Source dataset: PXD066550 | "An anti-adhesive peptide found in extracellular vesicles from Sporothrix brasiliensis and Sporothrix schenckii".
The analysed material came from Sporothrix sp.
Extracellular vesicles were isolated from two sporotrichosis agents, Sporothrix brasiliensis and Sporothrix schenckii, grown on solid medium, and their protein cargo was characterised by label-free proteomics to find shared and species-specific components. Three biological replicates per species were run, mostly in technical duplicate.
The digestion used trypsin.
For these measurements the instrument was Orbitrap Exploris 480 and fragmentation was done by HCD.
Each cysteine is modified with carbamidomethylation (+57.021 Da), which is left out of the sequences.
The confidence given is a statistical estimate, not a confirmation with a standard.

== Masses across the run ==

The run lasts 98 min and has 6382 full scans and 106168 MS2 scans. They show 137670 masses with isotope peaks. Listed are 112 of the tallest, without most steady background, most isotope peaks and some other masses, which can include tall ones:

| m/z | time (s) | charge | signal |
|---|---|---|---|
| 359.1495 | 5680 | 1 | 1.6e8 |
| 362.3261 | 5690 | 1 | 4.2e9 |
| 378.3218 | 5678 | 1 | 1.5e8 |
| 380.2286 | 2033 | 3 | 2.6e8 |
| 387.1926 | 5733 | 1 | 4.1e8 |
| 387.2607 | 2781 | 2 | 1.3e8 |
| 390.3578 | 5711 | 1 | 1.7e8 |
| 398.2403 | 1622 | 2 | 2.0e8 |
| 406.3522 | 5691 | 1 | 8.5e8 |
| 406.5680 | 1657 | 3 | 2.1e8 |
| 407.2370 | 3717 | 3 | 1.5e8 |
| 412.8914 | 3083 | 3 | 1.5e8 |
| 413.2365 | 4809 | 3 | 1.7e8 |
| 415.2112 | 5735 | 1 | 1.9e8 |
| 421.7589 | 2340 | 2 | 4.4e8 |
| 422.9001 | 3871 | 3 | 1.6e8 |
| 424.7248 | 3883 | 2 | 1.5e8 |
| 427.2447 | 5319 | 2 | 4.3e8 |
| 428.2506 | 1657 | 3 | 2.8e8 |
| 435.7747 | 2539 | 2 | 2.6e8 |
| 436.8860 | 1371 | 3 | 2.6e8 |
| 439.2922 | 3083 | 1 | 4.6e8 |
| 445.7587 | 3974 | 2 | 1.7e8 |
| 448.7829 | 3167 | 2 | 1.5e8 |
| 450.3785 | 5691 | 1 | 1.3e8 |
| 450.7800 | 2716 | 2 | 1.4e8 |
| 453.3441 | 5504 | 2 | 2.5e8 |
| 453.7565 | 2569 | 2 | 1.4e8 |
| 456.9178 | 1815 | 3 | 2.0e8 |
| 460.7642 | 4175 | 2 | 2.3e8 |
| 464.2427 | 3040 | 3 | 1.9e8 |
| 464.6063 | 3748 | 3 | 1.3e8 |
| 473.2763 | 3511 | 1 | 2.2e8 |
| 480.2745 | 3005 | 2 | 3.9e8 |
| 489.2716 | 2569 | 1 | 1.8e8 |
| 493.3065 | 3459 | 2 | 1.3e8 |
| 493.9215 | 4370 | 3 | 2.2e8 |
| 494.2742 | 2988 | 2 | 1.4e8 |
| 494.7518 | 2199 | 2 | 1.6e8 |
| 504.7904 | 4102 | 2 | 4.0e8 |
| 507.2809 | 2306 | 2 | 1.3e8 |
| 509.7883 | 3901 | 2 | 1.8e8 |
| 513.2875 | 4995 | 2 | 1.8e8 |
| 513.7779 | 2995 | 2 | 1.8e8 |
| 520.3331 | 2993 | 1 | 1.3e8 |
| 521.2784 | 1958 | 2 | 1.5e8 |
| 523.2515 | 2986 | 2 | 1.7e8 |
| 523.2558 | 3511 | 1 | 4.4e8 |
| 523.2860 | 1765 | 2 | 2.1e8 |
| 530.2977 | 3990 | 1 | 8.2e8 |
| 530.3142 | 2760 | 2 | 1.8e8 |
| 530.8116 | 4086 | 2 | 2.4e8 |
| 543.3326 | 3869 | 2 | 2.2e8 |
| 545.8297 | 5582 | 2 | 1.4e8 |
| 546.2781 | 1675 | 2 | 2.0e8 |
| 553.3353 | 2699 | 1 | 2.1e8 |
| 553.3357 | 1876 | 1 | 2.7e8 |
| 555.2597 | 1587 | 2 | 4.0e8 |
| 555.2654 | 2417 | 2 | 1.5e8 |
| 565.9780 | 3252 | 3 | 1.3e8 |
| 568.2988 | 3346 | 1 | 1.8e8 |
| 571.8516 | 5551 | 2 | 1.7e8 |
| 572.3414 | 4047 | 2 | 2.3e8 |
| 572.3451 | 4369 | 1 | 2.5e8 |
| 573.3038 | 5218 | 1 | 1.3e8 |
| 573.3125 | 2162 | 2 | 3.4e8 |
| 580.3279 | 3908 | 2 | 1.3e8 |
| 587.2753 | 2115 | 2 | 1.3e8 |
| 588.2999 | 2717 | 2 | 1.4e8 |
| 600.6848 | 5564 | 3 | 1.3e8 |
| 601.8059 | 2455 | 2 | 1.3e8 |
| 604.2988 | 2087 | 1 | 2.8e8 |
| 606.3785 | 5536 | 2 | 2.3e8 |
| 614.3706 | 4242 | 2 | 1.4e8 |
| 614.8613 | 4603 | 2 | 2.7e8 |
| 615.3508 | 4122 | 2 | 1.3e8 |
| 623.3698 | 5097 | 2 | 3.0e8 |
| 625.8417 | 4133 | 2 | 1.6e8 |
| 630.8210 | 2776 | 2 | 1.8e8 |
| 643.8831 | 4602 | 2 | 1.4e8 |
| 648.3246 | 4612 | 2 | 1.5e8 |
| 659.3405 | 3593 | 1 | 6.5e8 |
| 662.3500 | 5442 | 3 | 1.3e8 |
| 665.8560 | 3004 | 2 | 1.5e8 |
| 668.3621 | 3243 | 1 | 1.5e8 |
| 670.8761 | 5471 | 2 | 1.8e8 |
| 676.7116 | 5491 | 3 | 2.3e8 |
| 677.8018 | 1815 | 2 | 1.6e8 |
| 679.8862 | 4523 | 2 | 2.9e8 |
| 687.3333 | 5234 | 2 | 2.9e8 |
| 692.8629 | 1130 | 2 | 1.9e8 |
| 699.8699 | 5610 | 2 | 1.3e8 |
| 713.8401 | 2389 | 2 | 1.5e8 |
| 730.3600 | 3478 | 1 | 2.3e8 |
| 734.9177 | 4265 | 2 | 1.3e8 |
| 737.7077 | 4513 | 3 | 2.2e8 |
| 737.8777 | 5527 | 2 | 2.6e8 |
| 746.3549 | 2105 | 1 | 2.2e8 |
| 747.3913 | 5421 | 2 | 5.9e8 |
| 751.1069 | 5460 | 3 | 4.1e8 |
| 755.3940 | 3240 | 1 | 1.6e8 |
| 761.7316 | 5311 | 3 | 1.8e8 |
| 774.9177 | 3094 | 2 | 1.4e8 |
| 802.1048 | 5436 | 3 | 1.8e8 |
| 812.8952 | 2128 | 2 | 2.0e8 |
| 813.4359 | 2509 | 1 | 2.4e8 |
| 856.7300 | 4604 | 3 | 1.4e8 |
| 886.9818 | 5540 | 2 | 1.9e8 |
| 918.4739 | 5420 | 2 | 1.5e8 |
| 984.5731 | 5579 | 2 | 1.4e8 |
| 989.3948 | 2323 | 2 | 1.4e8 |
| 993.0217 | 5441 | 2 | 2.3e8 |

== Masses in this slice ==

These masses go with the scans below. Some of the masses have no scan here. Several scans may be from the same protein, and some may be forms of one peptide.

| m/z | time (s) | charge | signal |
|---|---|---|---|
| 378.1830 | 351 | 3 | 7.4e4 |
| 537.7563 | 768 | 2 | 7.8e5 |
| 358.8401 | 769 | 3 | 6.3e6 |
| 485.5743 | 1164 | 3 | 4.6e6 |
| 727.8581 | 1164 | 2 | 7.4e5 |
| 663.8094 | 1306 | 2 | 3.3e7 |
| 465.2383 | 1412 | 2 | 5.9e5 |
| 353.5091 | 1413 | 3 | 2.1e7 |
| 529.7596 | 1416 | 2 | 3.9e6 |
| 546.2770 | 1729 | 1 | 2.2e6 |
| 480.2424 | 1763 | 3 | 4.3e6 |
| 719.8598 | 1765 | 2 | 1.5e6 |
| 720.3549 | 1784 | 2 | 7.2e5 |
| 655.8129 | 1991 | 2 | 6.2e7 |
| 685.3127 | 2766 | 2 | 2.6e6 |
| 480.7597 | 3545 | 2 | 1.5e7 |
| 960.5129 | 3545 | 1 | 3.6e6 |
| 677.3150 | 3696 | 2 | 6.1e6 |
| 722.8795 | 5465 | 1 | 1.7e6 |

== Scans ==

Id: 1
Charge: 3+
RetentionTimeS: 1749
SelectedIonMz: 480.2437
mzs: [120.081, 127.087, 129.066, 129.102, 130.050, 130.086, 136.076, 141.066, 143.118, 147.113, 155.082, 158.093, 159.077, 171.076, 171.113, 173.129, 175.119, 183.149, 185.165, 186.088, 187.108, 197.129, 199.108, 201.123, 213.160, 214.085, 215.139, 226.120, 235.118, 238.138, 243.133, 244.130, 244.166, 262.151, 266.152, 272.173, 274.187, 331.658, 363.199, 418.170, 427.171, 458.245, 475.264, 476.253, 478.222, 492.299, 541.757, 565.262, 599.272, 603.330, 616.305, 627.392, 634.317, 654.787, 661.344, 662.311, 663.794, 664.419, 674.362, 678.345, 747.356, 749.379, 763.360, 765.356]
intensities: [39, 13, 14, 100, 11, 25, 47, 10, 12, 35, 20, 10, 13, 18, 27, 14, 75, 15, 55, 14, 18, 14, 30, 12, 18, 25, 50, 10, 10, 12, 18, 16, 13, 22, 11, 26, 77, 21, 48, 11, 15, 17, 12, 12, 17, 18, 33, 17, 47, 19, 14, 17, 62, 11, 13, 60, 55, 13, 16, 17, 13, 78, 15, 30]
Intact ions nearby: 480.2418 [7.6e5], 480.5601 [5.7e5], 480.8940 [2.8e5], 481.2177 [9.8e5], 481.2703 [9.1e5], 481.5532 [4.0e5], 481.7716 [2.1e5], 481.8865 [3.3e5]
Shortlist:
1) KFAQQAMGTSDVR	0.99
Source protein: 60S ribosomal protein L31B (RPL31B, A0ABP0DLF2, Sporothrix epigloea)
Explained peaks: {"y1+": 175.119, "y2+": 274.187, "y4+": 476.253, "y6+": 634.317, "y7+": 765.356, "b4+": 475.264, "b4++": 238.138, "b5+": 603.330, "b6+": 674.362, "y1-NH3+": 158.093, "y6-H2O+": 616.305, "y7-H2O+": 747.356, "b4-NH3+": 458.245, "immonium F": 120.081}

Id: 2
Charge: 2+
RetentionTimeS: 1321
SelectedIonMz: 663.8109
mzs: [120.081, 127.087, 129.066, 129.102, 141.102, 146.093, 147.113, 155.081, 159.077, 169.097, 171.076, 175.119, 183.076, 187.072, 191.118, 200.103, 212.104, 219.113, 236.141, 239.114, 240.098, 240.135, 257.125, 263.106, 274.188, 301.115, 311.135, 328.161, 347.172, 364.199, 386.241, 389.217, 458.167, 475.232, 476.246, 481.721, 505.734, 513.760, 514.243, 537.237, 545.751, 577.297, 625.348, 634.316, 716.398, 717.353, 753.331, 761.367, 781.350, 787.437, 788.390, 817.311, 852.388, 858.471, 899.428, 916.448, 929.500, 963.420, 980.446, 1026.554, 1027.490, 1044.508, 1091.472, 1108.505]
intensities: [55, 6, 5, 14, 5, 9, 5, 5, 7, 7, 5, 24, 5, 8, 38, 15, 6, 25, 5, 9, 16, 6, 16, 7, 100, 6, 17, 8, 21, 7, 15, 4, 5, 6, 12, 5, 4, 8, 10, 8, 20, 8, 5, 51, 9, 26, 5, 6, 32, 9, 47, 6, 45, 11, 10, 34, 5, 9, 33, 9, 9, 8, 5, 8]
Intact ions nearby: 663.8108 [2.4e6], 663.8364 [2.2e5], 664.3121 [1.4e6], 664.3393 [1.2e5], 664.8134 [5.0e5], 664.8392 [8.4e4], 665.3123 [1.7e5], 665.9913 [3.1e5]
Relative to scan 1, the neutral mass is about 112.10 Da lighter. The peaks in common include scan 1's y1+, y2+, y4+ and y6+.
Shortlist:
1) FAQQAM(ox)GTSDVR	0.99
Source protein: 60S ribosomal protein L31B (RPL31B, A0ABP0DLF2, Sporothrix epigloea)
Explained peaks: {"y1+": 175.119, "y2+": 274.188, "y3+": 389.217, "y4+": 476.246, "y5+": 577.297, "y6+": 634.316, "y7+": 781.350, "y8+": 852.388, "y9+": 980.446, "y10+": 1108.505, "b2+": 219.113, "b3+": 347.172, "b4+": 475.232, "y7-CH4SO+": 717.353, "y8-CH4SO+": 788.390, "y9-CH4SO+": 916.448, "y9-NH3+": 963.420, "y9-H2O++": 481.721, "y10-CH4SO+": 1044.508, "y10-NH3+": 1091.472, "y10-H2O++": 545.751, "a2+": 191.118, "internal GT": 159.077, "internal AQ": 200.103, "internal QQ": 257.125, "internal AQQ": 328.161, "immonium F": 120.081}

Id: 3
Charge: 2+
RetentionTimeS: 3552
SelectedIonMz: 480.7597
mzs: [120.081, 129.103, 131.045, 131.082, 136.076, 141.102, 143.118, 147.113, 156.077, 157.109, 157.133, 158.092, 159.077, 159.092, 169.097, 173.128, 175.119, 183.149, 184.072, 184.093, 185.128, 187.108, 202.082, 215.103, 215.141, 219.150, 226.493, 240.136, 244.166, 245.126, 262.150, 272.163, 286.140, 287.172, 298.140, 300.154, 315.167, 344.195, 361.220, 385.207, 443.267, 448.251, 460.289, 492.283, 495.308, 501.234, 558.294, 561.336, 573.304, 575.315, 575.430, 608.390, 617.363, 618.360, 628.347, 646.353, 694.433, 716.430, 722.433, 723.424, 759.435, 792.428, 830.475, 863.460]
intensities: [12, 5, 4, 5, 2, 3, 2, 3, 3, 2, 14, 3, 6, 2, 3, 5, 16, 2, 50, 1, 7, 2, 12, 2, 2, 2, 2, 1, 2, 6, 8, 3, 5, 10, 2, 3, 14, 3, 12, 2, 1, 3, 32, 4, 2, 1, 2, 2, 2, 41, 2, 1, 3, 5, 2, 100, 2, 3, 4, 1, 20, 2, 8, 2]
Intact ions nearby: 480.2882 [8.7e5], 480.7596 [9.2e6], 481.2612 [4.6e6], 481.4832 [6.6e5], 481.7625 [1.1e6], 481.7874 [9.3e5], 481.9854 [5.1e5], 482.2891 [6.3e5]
Shortlist:
1) (carb)-SAIADVVSR	0.90
Source protein: 60S ribosomal protein L31B (RPL31B, A0ABP0DLF2, Sporothrix epigloea)
Explained peaks: {"y1+": 175.119, "y2+": 262.150, "y3+": 361.220, "y4+": 460.289, "y5+": 575.315, "y6+": 646.353, "y7+": 759.435, "y8+": 830.475, "b1+": 131.045, "b2+": 202.082, "b3+": 315.167, "b5+": 501.234, "y1-H2O+": 157.109, "y1-NH3+": 158.092, "y2-NH3+": 245.126, "y3-NH3+": 344.195, "y5-NH3+": 558.294, "y6-H2O+": 628.347, "b2-H2O+": 184.072, "a3+": 287.172, "internal AI-CO": 157.133, "internal VS-H2O": 169.097, "internal AI": 185.128, "internal VS": 187.108, "internal DV": 215.103, "internal ADV": 286.140, "internal IAD": 300.154, "internal ADVV": 385.207}

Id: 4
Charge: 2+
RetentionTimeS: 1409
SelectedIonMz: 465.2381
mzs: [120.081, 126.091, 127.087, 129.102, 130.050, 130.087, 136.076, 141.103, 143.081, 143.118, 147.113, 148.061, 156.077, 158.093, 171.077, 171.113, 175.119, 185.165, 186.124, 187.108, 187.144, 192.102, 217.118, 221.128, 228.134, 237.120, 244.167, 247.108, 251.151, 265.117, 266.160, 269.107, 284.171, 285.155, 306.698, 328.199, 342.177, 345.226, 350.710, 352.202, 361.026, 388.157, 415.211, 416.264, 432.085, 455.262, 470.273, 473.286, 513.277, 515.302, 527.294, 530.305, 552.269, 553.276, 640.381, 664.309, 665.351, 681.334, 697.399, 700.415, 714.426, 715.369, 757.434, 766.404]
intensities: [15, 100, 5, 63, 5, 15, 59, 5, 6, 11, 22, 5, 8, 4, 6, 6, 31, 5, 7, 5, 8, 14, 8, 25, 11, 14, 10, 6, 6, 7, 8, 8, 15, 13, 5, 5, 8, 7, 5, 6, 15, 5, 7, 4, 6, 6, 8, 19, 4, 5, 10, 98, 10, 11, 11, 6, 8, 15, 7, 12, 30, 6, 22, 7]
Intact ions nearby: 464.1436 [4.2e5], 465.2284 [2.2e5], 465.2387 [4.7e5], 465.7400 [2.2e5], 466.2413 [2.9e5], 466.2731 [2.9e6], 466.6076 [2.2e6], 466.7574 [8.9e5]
Shortlist:
1) YTIHMHK	0.95
Source protein: 60S ribosomal protein L31B (RPL31B, A0ABP0DLF2, Sporothrix epigloea)
Explained peaks: {"y1+": 147.113, "y2+": 284.171, "y3+": 415.211, "y4+": 552.269, "y5+": 665.351, "y6+": 766.404, "b2+": 265.117, "y1-H2O+": 129.102, "y1-NH3+": 130.087, "y2-H2O+": 266.160, "b2-H2O+": 247.108, "a2+": 237.120, "immonium Y": 136.076}

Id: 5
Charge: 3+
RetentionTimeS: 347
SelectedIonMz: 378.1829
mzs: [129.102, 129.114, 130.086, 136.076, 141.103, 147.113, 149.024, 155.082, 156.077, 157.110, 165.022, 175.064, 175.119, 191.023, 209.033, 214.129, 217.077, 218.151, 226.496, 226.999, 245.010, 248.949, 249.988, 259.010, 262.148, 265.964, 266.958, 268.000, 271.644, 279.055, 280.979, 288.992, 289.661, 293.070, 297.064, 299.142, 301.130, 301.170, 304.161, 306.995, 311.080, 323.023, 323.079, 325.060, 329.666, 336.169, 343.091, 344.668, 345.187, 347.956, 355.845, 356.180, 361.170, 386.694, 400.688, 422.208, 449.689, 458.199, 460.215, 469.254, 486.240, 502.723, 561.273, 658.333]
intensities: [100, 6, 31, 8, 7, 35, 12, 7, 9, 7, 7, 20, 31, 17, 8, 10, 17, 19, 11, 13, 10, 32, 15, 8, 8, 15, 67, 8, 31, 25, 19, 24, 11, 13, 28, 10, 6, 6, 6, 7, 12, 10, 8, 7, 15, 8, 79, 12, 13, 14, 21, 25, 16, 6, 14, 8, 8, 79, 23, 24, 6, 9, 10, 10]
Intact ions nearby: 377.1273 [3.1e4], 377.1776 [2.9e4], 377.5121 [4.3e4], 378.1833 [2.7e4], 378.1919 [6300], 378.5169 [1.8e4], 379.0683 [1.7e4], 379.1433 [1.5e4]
Shortlist:
1) RRNDEEDAK	0.99
Source protein: 60S ribosomal protein L31B (RPL31B, A0ABP0DLF2, Sporothrix epigloea)
Explained peaks: {"y1+": 147.113, "y2+": 218.151, "b2++": 157.110, "b3++": 214.129, "b4++": 271.644, "b5++": 336.169, "b6++": 400.688, "b7++": 458.199, "y1-H2O+": 129.102, "y1-NH3+": 130.086, "b7-NH3++": 449.689, "a1+": 129.114}

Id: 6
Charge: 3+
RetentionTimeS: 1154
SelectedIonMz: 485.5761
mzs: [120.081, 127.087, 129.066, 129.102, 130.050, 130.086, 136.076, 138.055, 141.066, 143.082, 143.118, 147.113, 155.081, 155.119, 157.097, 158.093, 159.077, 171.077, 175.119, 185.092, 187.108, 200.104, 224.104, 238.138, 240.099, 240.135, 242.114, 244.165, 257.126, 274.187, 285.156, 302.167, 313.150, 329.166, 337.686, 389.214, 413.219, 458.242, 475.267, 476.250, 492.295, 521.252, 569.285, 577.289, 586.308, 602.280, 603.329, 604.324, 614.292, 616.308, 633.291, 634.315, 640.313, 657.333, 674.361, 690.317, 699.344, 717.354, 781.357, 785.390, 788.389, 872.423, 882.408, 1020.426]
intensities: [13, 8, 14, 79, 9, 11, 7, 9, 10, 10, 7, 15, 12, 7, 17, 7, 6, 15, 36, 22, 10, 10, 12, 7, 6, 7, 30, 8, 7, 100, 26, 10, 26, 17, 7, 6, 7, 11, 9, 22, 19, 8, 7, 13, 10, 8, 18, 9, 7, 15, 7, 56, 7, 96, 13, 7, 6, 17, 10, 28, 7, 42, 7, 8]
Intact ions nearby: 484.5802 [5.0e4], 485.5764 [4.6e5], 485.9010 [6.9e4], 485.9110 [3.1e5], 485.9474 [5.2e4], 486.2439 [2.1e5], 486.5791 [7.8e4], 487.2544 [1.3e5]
Against scan 1, the neutral mass is about 16.00 Da heavier. Recurring here: scan 1's b4+, b4++, b5+, b6+, y1+, y2+, y4+ and y6+. Moved by the same mass: that scan's y7+ to 781.357.
Shortlist:
1) KFAQQAM(ox)GTSDVR	0.99
Source protein: 60S ribosomal protein L31B (RPL31B, A0ABP0DLF2, Sporothrix epigloea)
Explained peaks: {"y1+": 175.119, "y2+": 274.187, "y3+": 389.214, "y4+": 476.250, "y5+": 577.289, "y6+": 634.315, "y7+": 781.357, "b4+": 475.267, "b4++": 238.138, "b5+": 603.329, "b5++": 302.167, "b6+": 674.361, "b6++": 337.686, "y1-NH3+": 158.093, "y6-H2O+": 616.308, "y7-CH4SO+": 717.354, "y8-CH4SO+": 788.389, "b4-NH3+": 458.242, "b5-NH3+": 586.308, "b6-NH3+": 657.333, "b6-NH3++": 329.166, "internal GT-H2O": 141.066, "internal GT": 159.077, "internal AQ": 200.104, "internal QQ": 257.126, "immonium F": 120.081}

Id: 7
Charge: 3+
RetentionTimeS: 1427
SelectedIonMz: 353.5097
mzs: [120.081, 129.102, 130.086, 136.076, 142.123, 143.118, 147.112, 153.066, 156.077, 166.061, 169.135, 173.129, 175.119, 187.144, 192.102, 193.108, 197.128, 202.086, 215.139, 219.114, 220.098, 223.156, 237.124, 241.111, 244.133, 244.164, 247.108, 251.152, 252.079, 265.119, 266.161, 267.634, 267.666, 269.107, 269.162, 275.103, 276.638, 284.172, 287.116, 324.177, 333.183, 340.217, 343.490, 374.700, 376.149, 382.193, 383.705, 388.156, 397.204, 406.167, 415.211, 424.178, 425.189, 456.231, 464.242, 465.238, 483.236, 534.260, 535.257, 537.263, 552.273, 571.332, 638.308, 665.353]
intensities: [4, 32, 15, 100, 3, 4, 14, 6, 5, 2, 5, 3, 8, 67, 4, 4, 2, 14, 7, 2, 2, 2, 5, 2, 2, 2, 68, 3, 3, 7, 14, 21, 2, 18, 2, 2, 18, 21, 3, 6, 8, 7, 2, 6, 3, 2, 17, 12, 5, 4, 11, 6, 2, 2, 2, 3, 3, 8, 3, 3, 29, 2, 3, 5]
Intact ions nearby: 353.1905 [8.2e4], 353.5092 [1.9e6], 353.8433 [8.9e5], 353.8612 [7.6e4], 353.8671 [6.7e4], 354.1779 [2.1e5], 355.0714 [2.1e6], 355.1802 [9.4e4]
Compared with scan 4, the neutral mass is about 129.05 Da heavier. The two peak together, so the shorter may have broken off the longer in the ion source. The peaks in common include that scan's y1+, y2+, y3+, y4+ and y5+.
Shortlist:
1) EYTIHMHK	0.99
Source protein: 60S ribosomal protein L31B (RPL31B, A0ABP0DLF2, Sporothrix epigloea)
Explained peaks: {"y1+": 147.112, "y2+": 284.172, "y3+": 415.211, "y4+": 552.273, "y4++": 276.638, "y5+": 665.353, "y5++": 333.183, "y6++": 383.705, "y7++": 465.238, "y1-H2O+": 129.102, "y1-NH3+": 130.086, "y2-H2O+": 266.161, "y3-H2O+": 397.204, "y4-H2O+": 534.260, "y6-H2O++": 374.700, "y7-H2O++": 456.231, "b2-H2O+": 275.103, "b3-H2O+": 376.149, "a2+": 265.119, "internal IHM": 382.193, "internal HMH": 406.167, "internal TIHM": 483.236, "immonium Y": 136.076}

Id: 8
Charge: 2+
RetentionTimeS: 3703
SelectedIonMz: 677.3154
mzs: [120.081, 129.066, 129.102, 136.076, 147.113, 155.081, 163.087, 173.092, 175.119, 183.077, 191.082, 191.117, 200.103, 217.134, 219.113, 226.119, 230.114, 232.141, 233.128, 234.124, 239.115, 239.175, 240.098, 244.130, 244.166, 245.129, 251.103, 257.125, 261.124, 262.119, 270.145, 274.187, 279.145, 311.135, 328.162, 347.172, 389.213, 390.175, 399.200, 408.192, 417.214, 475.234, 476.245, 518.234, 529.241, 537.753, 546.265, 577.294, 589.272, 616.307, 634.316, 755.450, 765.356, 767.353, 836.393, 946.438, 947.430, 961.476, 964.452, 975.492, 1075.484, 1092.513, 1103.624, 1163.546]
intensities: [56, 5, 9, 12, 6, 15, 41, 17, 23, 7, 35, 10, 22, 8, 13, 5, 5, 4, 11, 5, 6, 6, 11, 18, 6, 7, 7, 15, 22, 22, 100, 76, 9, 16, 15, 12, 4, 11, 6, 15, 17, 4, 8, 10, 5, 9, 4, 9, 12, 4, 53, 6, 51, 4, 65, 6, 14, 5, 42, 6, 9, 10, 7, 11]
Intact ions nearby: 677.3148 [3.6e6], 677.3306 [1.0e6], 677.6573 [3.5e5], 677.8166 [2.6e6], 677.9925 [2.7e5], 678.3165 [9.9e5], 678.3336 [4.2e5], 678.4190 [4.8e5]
Relative to scan 2, the neutral mass is about 27.01 Da heavier. The peaks in common include that scan's y1+, y2+, y3+, y4+, y5+ and y6+.
Shortlist:
1) (carb)-FAQQAMGTSDVR	0.90
Source protein: 60S ribosomal protein L31B (RPL31B, A0ABP0DLF2, Sporothrix epigloea)
Explained peaks: {"y1+": 175.119, "y2+": 274.187, "y3+": 389.213, "y4+": 476.245, "y5+": 577.294, "y6+": 634.316, "y7+": 765.356, "y8+": 836.393, "y9+": 964.452, "y10+": 1092.513, "y11+": 1163.546, "b1+": 191.082, "b2+": 262.119, "b3+": 390.175, "b4+": 518.234, "b5+": 589.272, "y6-H2O+": 616.307, "y9-H2O+": 946.438, "y9-NH3+": 947.430, "y10-NH3+": 1075.484, "y10-H2O++": 537.753, "a1+": 163.087, "a2+": 234.124, "internal AQ": 200.103, "internal QQ": 257.125, "internal AQQ": 328.162, "internal AQQA": 399.200, "immonium F": 120.081}

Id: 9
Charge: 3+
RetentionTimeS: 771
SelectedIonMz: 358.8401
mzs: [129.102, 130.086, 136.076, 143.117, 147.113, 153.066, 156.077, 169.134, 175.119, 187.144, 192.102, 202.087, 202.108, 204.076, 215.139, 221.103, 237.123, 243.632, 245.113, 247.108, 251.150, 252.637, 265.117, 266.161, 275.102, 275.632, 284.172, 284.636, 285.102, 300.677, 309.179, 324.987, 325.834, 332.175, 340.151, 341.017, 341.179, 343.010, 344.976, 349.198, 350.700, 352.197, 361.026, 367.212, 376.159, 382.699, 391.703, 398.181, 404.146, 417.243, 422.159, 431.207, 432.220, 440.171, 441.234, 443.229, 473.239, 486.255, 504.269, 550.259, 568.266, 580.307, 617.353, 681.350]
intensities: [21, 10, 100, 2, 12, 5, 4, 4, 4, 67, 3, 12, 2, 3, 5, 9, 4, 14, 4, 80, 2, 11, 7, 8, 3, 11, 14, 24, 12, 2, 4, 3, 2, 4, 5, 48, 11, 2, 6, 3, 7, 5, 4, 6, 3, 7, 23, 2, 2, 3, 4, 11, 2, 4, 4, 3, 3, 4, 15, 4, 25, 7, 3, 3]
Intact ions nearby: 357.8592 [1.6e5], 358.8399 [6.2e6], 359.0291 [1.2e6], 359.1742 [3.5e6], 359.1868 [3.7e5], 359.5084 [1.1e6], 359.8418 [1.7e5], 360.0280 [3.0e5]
Against scan 7, this peptide measures about 15.99 Da heavier. The peaks in common include scan 7's y1+ and y2+. Moved by the same mass, divided by the ion's charge: scan 7's y3+ to 431.207, y4+ to 568.266, y4++ to 284.636, y5+ to 681.350, y5++ to 341.179.
Shortlist:
1) EYTIHM(ox)HK	0.99
Source protein: 60S ribosomal protein L31B (RPL31B, A0ABP0DLF2, Sporothrix epigloea)
Explained peaks: {"y1+": 147.113, "y2+": 284.172, "y3+": 431.207, "y4+": 568.266, "y4++": 284.636, "y5+": 681.350, "y5++": 341.179, "y6++": 391.703, "y7++": 473.239, "y1-H2O+": 129.102, "y1-NH3+": 130.086, "y2-H2O+": 266.161, "y3-CH4SO+": 367.212, "y4-CH4SO+": 504.269, "y4-H2O+": 550.259, "y4-CH4SO++": 252.637, "y5-CH4SO+": 617.353, "y5-CH4SO++": 309.179, "y6-H2O++": 382.699, "y7-CH4SO++": 441.234, "b2-H2O+": 275.102, "a2+": 265.117, "internal TIH": 352.197, "internal HM(ox)H": 422.159, "immonium Y": 136.076}

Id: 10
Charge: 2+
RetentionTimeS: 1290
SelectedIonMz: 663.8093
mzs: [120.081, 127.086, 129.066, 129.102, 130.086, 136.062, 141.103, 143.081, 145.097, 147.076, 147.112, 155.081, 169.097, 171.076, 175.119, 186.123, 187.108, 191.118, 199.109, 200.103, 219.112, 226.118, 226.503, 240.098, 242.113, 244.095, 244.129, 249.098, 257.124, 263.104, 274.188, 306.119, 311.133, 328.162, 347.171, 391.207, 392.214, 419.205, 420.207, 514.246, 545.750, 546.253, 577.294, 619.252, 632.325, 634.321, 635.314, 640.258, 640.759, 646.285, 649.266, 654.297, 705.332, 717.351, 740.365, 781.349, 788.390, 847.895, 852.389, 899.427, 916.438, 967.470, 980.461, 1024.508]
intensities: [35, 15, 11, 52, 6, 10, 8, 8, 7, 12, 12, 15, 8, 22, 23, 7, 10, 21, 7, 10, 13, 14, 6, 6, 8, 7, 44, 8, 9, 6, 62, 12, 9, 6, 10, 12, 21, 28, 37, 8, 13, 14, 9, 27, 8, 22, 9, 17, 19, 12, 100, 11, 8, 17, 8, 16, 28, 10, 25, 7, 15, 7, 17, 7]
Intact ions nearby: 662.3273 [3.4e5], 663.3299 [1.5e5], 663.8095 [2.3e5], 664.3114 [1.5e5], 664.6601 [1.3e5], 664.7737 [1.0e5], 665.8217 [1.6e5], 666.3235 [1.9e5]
Same precursor as scan 2. The peaks in common include that scan's b3+, y1+, y2+, y5+, y6+, y7+, y8+ and y9+.
Shortlist:
1) FAQQAM(ox)GTSDVR	0.99
Source protein: 60S ribosomal protein L31B (RPL31B, A0ABP0DLF2, Sporothrix epigloea)
Explained peaks: {"y1+": 175.119, "y2+": 274.188, "y5+": 577.294, "y6+": 634.321, "y7+": 781.349, "y8+": 852.389, "y9+": 980.461, "b2+": 219.112, "b3+": 347.171, "y7-CH4SO+": 717.351, "y8-CH4SO+": 788.390, "y10-H2O++": 545.750, "y10-NH3++": 546.253, "a2+": 191.118, "internal AQQ": 328.162, "immonium F": 120.081}

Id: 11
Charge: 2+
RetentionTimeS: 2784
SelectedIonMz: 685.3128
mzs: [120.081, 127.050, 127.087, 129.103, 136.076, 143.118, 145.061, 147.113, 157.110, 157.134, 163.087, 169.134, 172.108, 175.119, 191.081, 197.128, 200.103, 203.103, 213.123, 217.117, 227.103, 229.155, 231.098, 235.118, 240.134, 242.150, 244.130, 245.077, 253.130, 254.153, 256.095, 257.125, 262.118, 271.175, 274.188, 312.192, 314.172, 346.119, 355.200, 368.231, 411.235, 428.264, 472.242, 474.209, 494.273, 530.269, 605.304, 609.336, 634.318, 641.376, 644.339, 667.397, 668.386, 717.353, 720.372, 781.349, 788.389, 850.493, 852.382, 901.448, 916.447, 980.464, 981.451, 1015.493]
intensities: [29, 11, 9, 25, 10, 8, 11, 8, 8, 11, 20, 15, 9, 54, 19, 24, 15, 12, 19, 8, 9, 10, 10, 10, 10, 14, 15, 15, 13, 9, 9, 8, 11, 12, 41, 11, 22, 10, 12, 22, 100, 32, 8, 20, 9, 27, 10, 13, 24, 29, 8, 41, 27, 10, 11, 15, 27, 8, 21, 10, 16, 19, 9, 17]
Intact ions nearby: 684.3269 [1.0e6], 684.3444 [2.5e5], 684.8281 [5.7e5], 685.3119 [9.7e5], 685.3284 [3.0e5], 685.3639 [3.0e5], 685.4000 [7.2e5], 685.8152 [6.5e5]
Against scan 8, this peptide measures about 15.99 Da heavier. The peaks in common include scan 8's b1+, b2+, y1+, y2+ and y6+. Shifted by that mass: scan 8's y7+ to 781.349, y8+ to 852.382.
Shortlist:
1) (carb)-FAQQAM(ox)GTSDVR	0.85
Source protein: 60S ribosomal protein L31B (RPL31B, A0ABP0DLF2, Sporothrix epigloea)
Explained peaks: {"y1+": 175.119, "y2+": 274.188, "y6+": 634.318, "y7+": 781.349, "y8+": 852.382, "b1+": 191.081, "b2+": 262.118, "y1-H2O+": 157.110, "y7-CH4SO+": 717.353, "y8-CH4SO+": 788.389, "y9-CH4SO+": 916.447, "a1+": 163.087, "immonium F": 120.081}

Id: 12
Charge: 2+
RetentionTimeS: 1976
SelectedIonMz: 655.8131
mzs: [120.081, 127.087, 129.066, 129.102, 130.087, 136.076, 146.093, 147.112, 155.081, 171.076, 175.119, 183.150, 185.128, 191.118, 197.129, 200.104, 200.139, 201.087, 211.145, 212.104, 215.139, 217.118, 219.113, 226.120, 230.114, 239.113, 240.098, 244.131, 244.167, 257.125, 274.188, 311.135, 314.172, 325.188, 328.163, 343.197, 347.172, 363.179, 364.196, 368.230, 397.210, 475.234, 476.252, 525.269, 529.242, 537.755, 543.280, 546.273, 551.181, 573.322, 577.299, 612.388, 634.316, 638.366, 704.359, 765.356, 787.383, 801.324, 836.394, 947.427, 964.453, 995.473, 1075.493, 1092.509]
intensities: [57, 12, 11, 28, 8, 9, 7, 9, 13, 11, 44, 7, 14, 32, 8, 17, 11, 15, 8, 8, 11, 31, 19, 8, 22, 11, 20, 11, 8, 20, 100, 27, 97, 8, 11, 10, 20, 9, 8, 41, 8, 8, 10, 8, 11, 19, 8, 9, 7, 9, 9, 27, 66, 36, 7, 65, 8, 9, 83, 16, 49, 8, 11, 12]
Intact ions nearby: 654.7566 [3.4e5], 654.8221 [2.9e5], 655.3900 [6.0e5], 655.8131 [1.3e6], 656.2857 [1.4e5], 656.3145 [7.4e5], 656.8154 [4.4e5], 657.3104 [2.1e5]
Against scan 10, the neutral mass is about 15.99 Da lighter. Shared peaks include scan 10's b2+, b3+, y1+, y2+, y5+ and y6+. Moved by the same mass: that scan's y7+ to 765.356, y8+ to 836.394, y9+ to 964.453.
Shortlist:
1) FAQQAMGTSDVR	0.99
Source protein: 60S ribosomal protein L31B (RPL31B, A0ABP0DLF2, Sporothrix epigloea)
Explained peaks: {"y1+": 175.119, "y2+": 274.188, "y4+": 476.252, "y5+": 577.299, "y6+": 634.316, "y7+": 765.356, "y8+": 836.394, "y9+": 964.453, "y10+": 1092.509, "b2+": 219.113, "b3+": 347.172, "b4+": 475.234, "b5+": 546.273, "y9-NH3+": 947.427, "y10-NH3+": 1075.493, "y10-H2O++": 537.755, "b5-NH3+": 529.242, "a2+": 191.118, "internal AQ": 200.104, "internal QQ": 257.125, "internal AQQ": 328.163, "immonium F": 120.081}

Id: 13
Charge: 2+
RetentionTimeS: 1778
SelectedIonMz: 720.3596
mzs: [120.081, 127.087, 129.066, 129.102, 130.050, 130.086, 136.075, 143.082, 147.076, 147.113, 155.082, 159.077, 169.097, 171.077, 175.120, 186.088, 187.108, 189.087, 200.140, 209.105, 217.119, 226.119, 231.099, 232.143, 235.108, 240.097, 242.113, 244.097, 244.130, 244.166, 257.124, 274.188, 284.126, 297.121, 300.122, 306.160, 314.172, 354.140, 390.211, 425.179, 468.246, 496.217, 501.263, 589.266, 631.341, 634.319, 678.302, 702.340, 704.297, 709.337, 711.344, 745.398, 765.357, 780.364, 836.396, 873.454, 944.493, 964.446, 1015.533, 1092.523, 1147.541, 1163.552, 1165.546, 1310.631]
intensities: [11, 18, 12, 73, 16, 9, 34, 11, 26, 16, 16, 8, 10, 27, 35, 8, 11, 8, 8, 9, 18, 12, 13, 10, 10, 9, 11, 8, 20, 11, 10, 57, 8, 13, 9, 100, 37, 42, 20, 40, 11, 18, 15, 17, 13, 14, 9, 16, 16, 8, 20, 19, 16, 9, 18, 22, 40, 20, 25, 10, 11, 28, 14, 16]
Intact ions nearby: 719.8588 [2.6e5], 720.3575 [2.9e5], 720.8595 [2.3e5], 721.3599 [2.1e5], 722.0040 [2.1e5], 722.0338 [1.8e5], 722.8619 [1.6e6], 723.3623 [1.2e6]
Shortlist:
1) KFAQQAMGTSDVR via the M+1 peak	0.99
Source protein: 60S ribosomal protein L31B (RPL31B, A0ABP0DLF2, Sporothrix epigloea)
Explained peaks: {"y1+": 175.120, "y2+": 274.188, "y6+": 634.319, "y7+": 765.357, "y8+": 836.396, "y9+": 964.446, "y10+": 1092.523, "y11+": 1163.552, "y12+": 1310.631, "b11+": 1165.546, "b11-H2O+": 1147.541, "precursor-NH3++": 711.344, "immonium F": 120.081}

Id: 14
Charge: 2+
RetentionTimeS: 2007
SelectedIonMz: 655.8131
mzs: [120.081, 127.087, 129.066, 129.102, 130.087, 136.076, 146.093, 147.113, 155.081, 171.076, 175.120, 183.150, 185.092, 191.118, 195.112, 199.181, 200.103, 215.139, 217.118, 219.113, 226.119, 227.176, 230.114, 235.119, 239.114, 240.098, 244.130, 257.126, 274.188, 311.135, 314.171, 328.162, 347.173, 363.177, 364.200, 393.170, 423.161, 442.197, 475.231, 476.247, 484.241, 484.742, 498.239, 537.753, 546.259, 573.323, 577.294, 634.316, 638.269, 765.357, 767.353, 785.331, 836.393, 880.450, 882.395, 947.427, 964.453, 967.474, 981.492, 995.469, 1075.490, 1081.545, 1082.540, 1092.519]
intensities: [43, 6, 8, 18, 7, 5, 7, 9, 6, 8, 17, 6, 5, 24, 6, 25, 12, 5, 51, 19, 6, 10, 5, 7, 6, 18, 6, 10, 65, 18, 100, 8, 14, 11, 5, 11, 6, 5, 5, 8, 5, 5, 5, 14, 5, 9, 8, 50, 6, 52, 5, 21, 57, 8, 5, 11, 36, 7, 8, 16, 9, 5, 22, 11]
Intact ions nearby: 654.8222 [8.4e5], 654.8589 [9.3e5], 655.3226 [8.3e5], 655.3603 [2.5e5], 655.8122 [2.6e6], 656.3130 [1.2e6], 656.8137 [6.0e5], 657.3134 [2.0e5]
The same precursor as scan 12. The peaks in common include scan 12's y2+, y4+, y5+, y6+, y7+, y8+, y9+ and y10+.
Shortlist:
1) FAQQAMGTSDVR	0.99
Source protein: 60S ribosomal protein L31B (RPL31B, A0ABP0DLF2, Sporothrix epigloea)
Explained peaks: {"y1+": 175.120, "y2+": 274.188, "y4+": 476.247, "y5+": 577.294, "y6+": 634.316, "y7+": 765.357, "y8+": 836.393, "y9+": 964.453, "y10+": 1092.519, "b2+": 219.113, "b3+": 347.173, "b4+": 475.231, "y9-NH3+": 947.427, "y10-NH3+": 1075.490, "y10-H2O++": 537.753, "a2+": 191.118, "internal AQ": 200.103, "internal QQ": 257.126, "internal AQQ": 328.162, "immonium F": 120.081}

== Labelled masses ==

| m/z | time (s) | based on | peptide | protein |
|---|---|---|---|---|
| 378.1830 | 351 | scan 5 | RRNDEEDAK | RPL31B |
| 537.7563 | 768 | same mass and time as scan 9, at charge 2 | EYTIHM(ox)HK | RPL31B |
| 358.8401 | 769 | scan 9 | EYTIHM(ox)HK | RPL31B |
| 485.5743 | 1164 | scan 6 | KFAQQAM(ox)GTSDVR | RPL31B |
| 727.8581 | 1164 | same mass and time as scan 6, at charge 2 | KFAQQAM(ox)GTSDVR | RPL31B |
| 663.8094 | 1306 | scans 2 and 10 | FAQQAM(ox)GTSDVR | RPL31B |
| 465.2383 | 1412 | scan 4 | YTIHMHK | RPL31B |
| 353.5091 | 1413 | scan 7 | EYTIHMHK | RPL31B |
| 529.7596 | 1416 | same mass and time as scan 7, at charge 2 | EYTIHMHK | RPL31B |
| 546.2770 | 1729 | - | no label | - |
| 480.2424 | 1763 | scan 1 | KFAQQAMGTSDVR | RPL31B |
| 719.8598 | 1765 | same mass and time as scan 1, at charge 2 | KFAQQAMGTSDVR | RPL31B |
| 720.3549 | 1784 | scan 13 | KFAQQAMGTSDVR via the M+1 peak | RPL31B |
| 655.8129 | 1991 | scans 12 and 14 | FAQQAMGTSDVR | RPL31B |
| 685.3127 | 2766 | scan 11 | (carb)-FAQQAM(ox)GTSDVR | RPL31B |
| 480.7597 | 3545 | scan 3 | (carb)-SAIADVVSR | RPL31B |
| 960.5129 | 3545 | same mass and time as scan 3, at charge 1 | (carb)-SAIADVVSR | RPL31B |
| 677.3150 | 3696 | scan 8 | (carb)-FAQQAMGTSDVR | RPL31B |
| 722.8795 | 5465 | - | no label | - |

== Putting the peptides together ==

- Scans 1, 2, 3, 4, 5, 6, 7, 8, 9, 10, 11, 12, 13 and 14: 6 peptides of 60S ribosomal protein L31B (RPL31B, A0ABP0DLF2, Sporothrix epigloea). These scans cover residues 14-30, 50-62 and 90-98 of its 123 residues.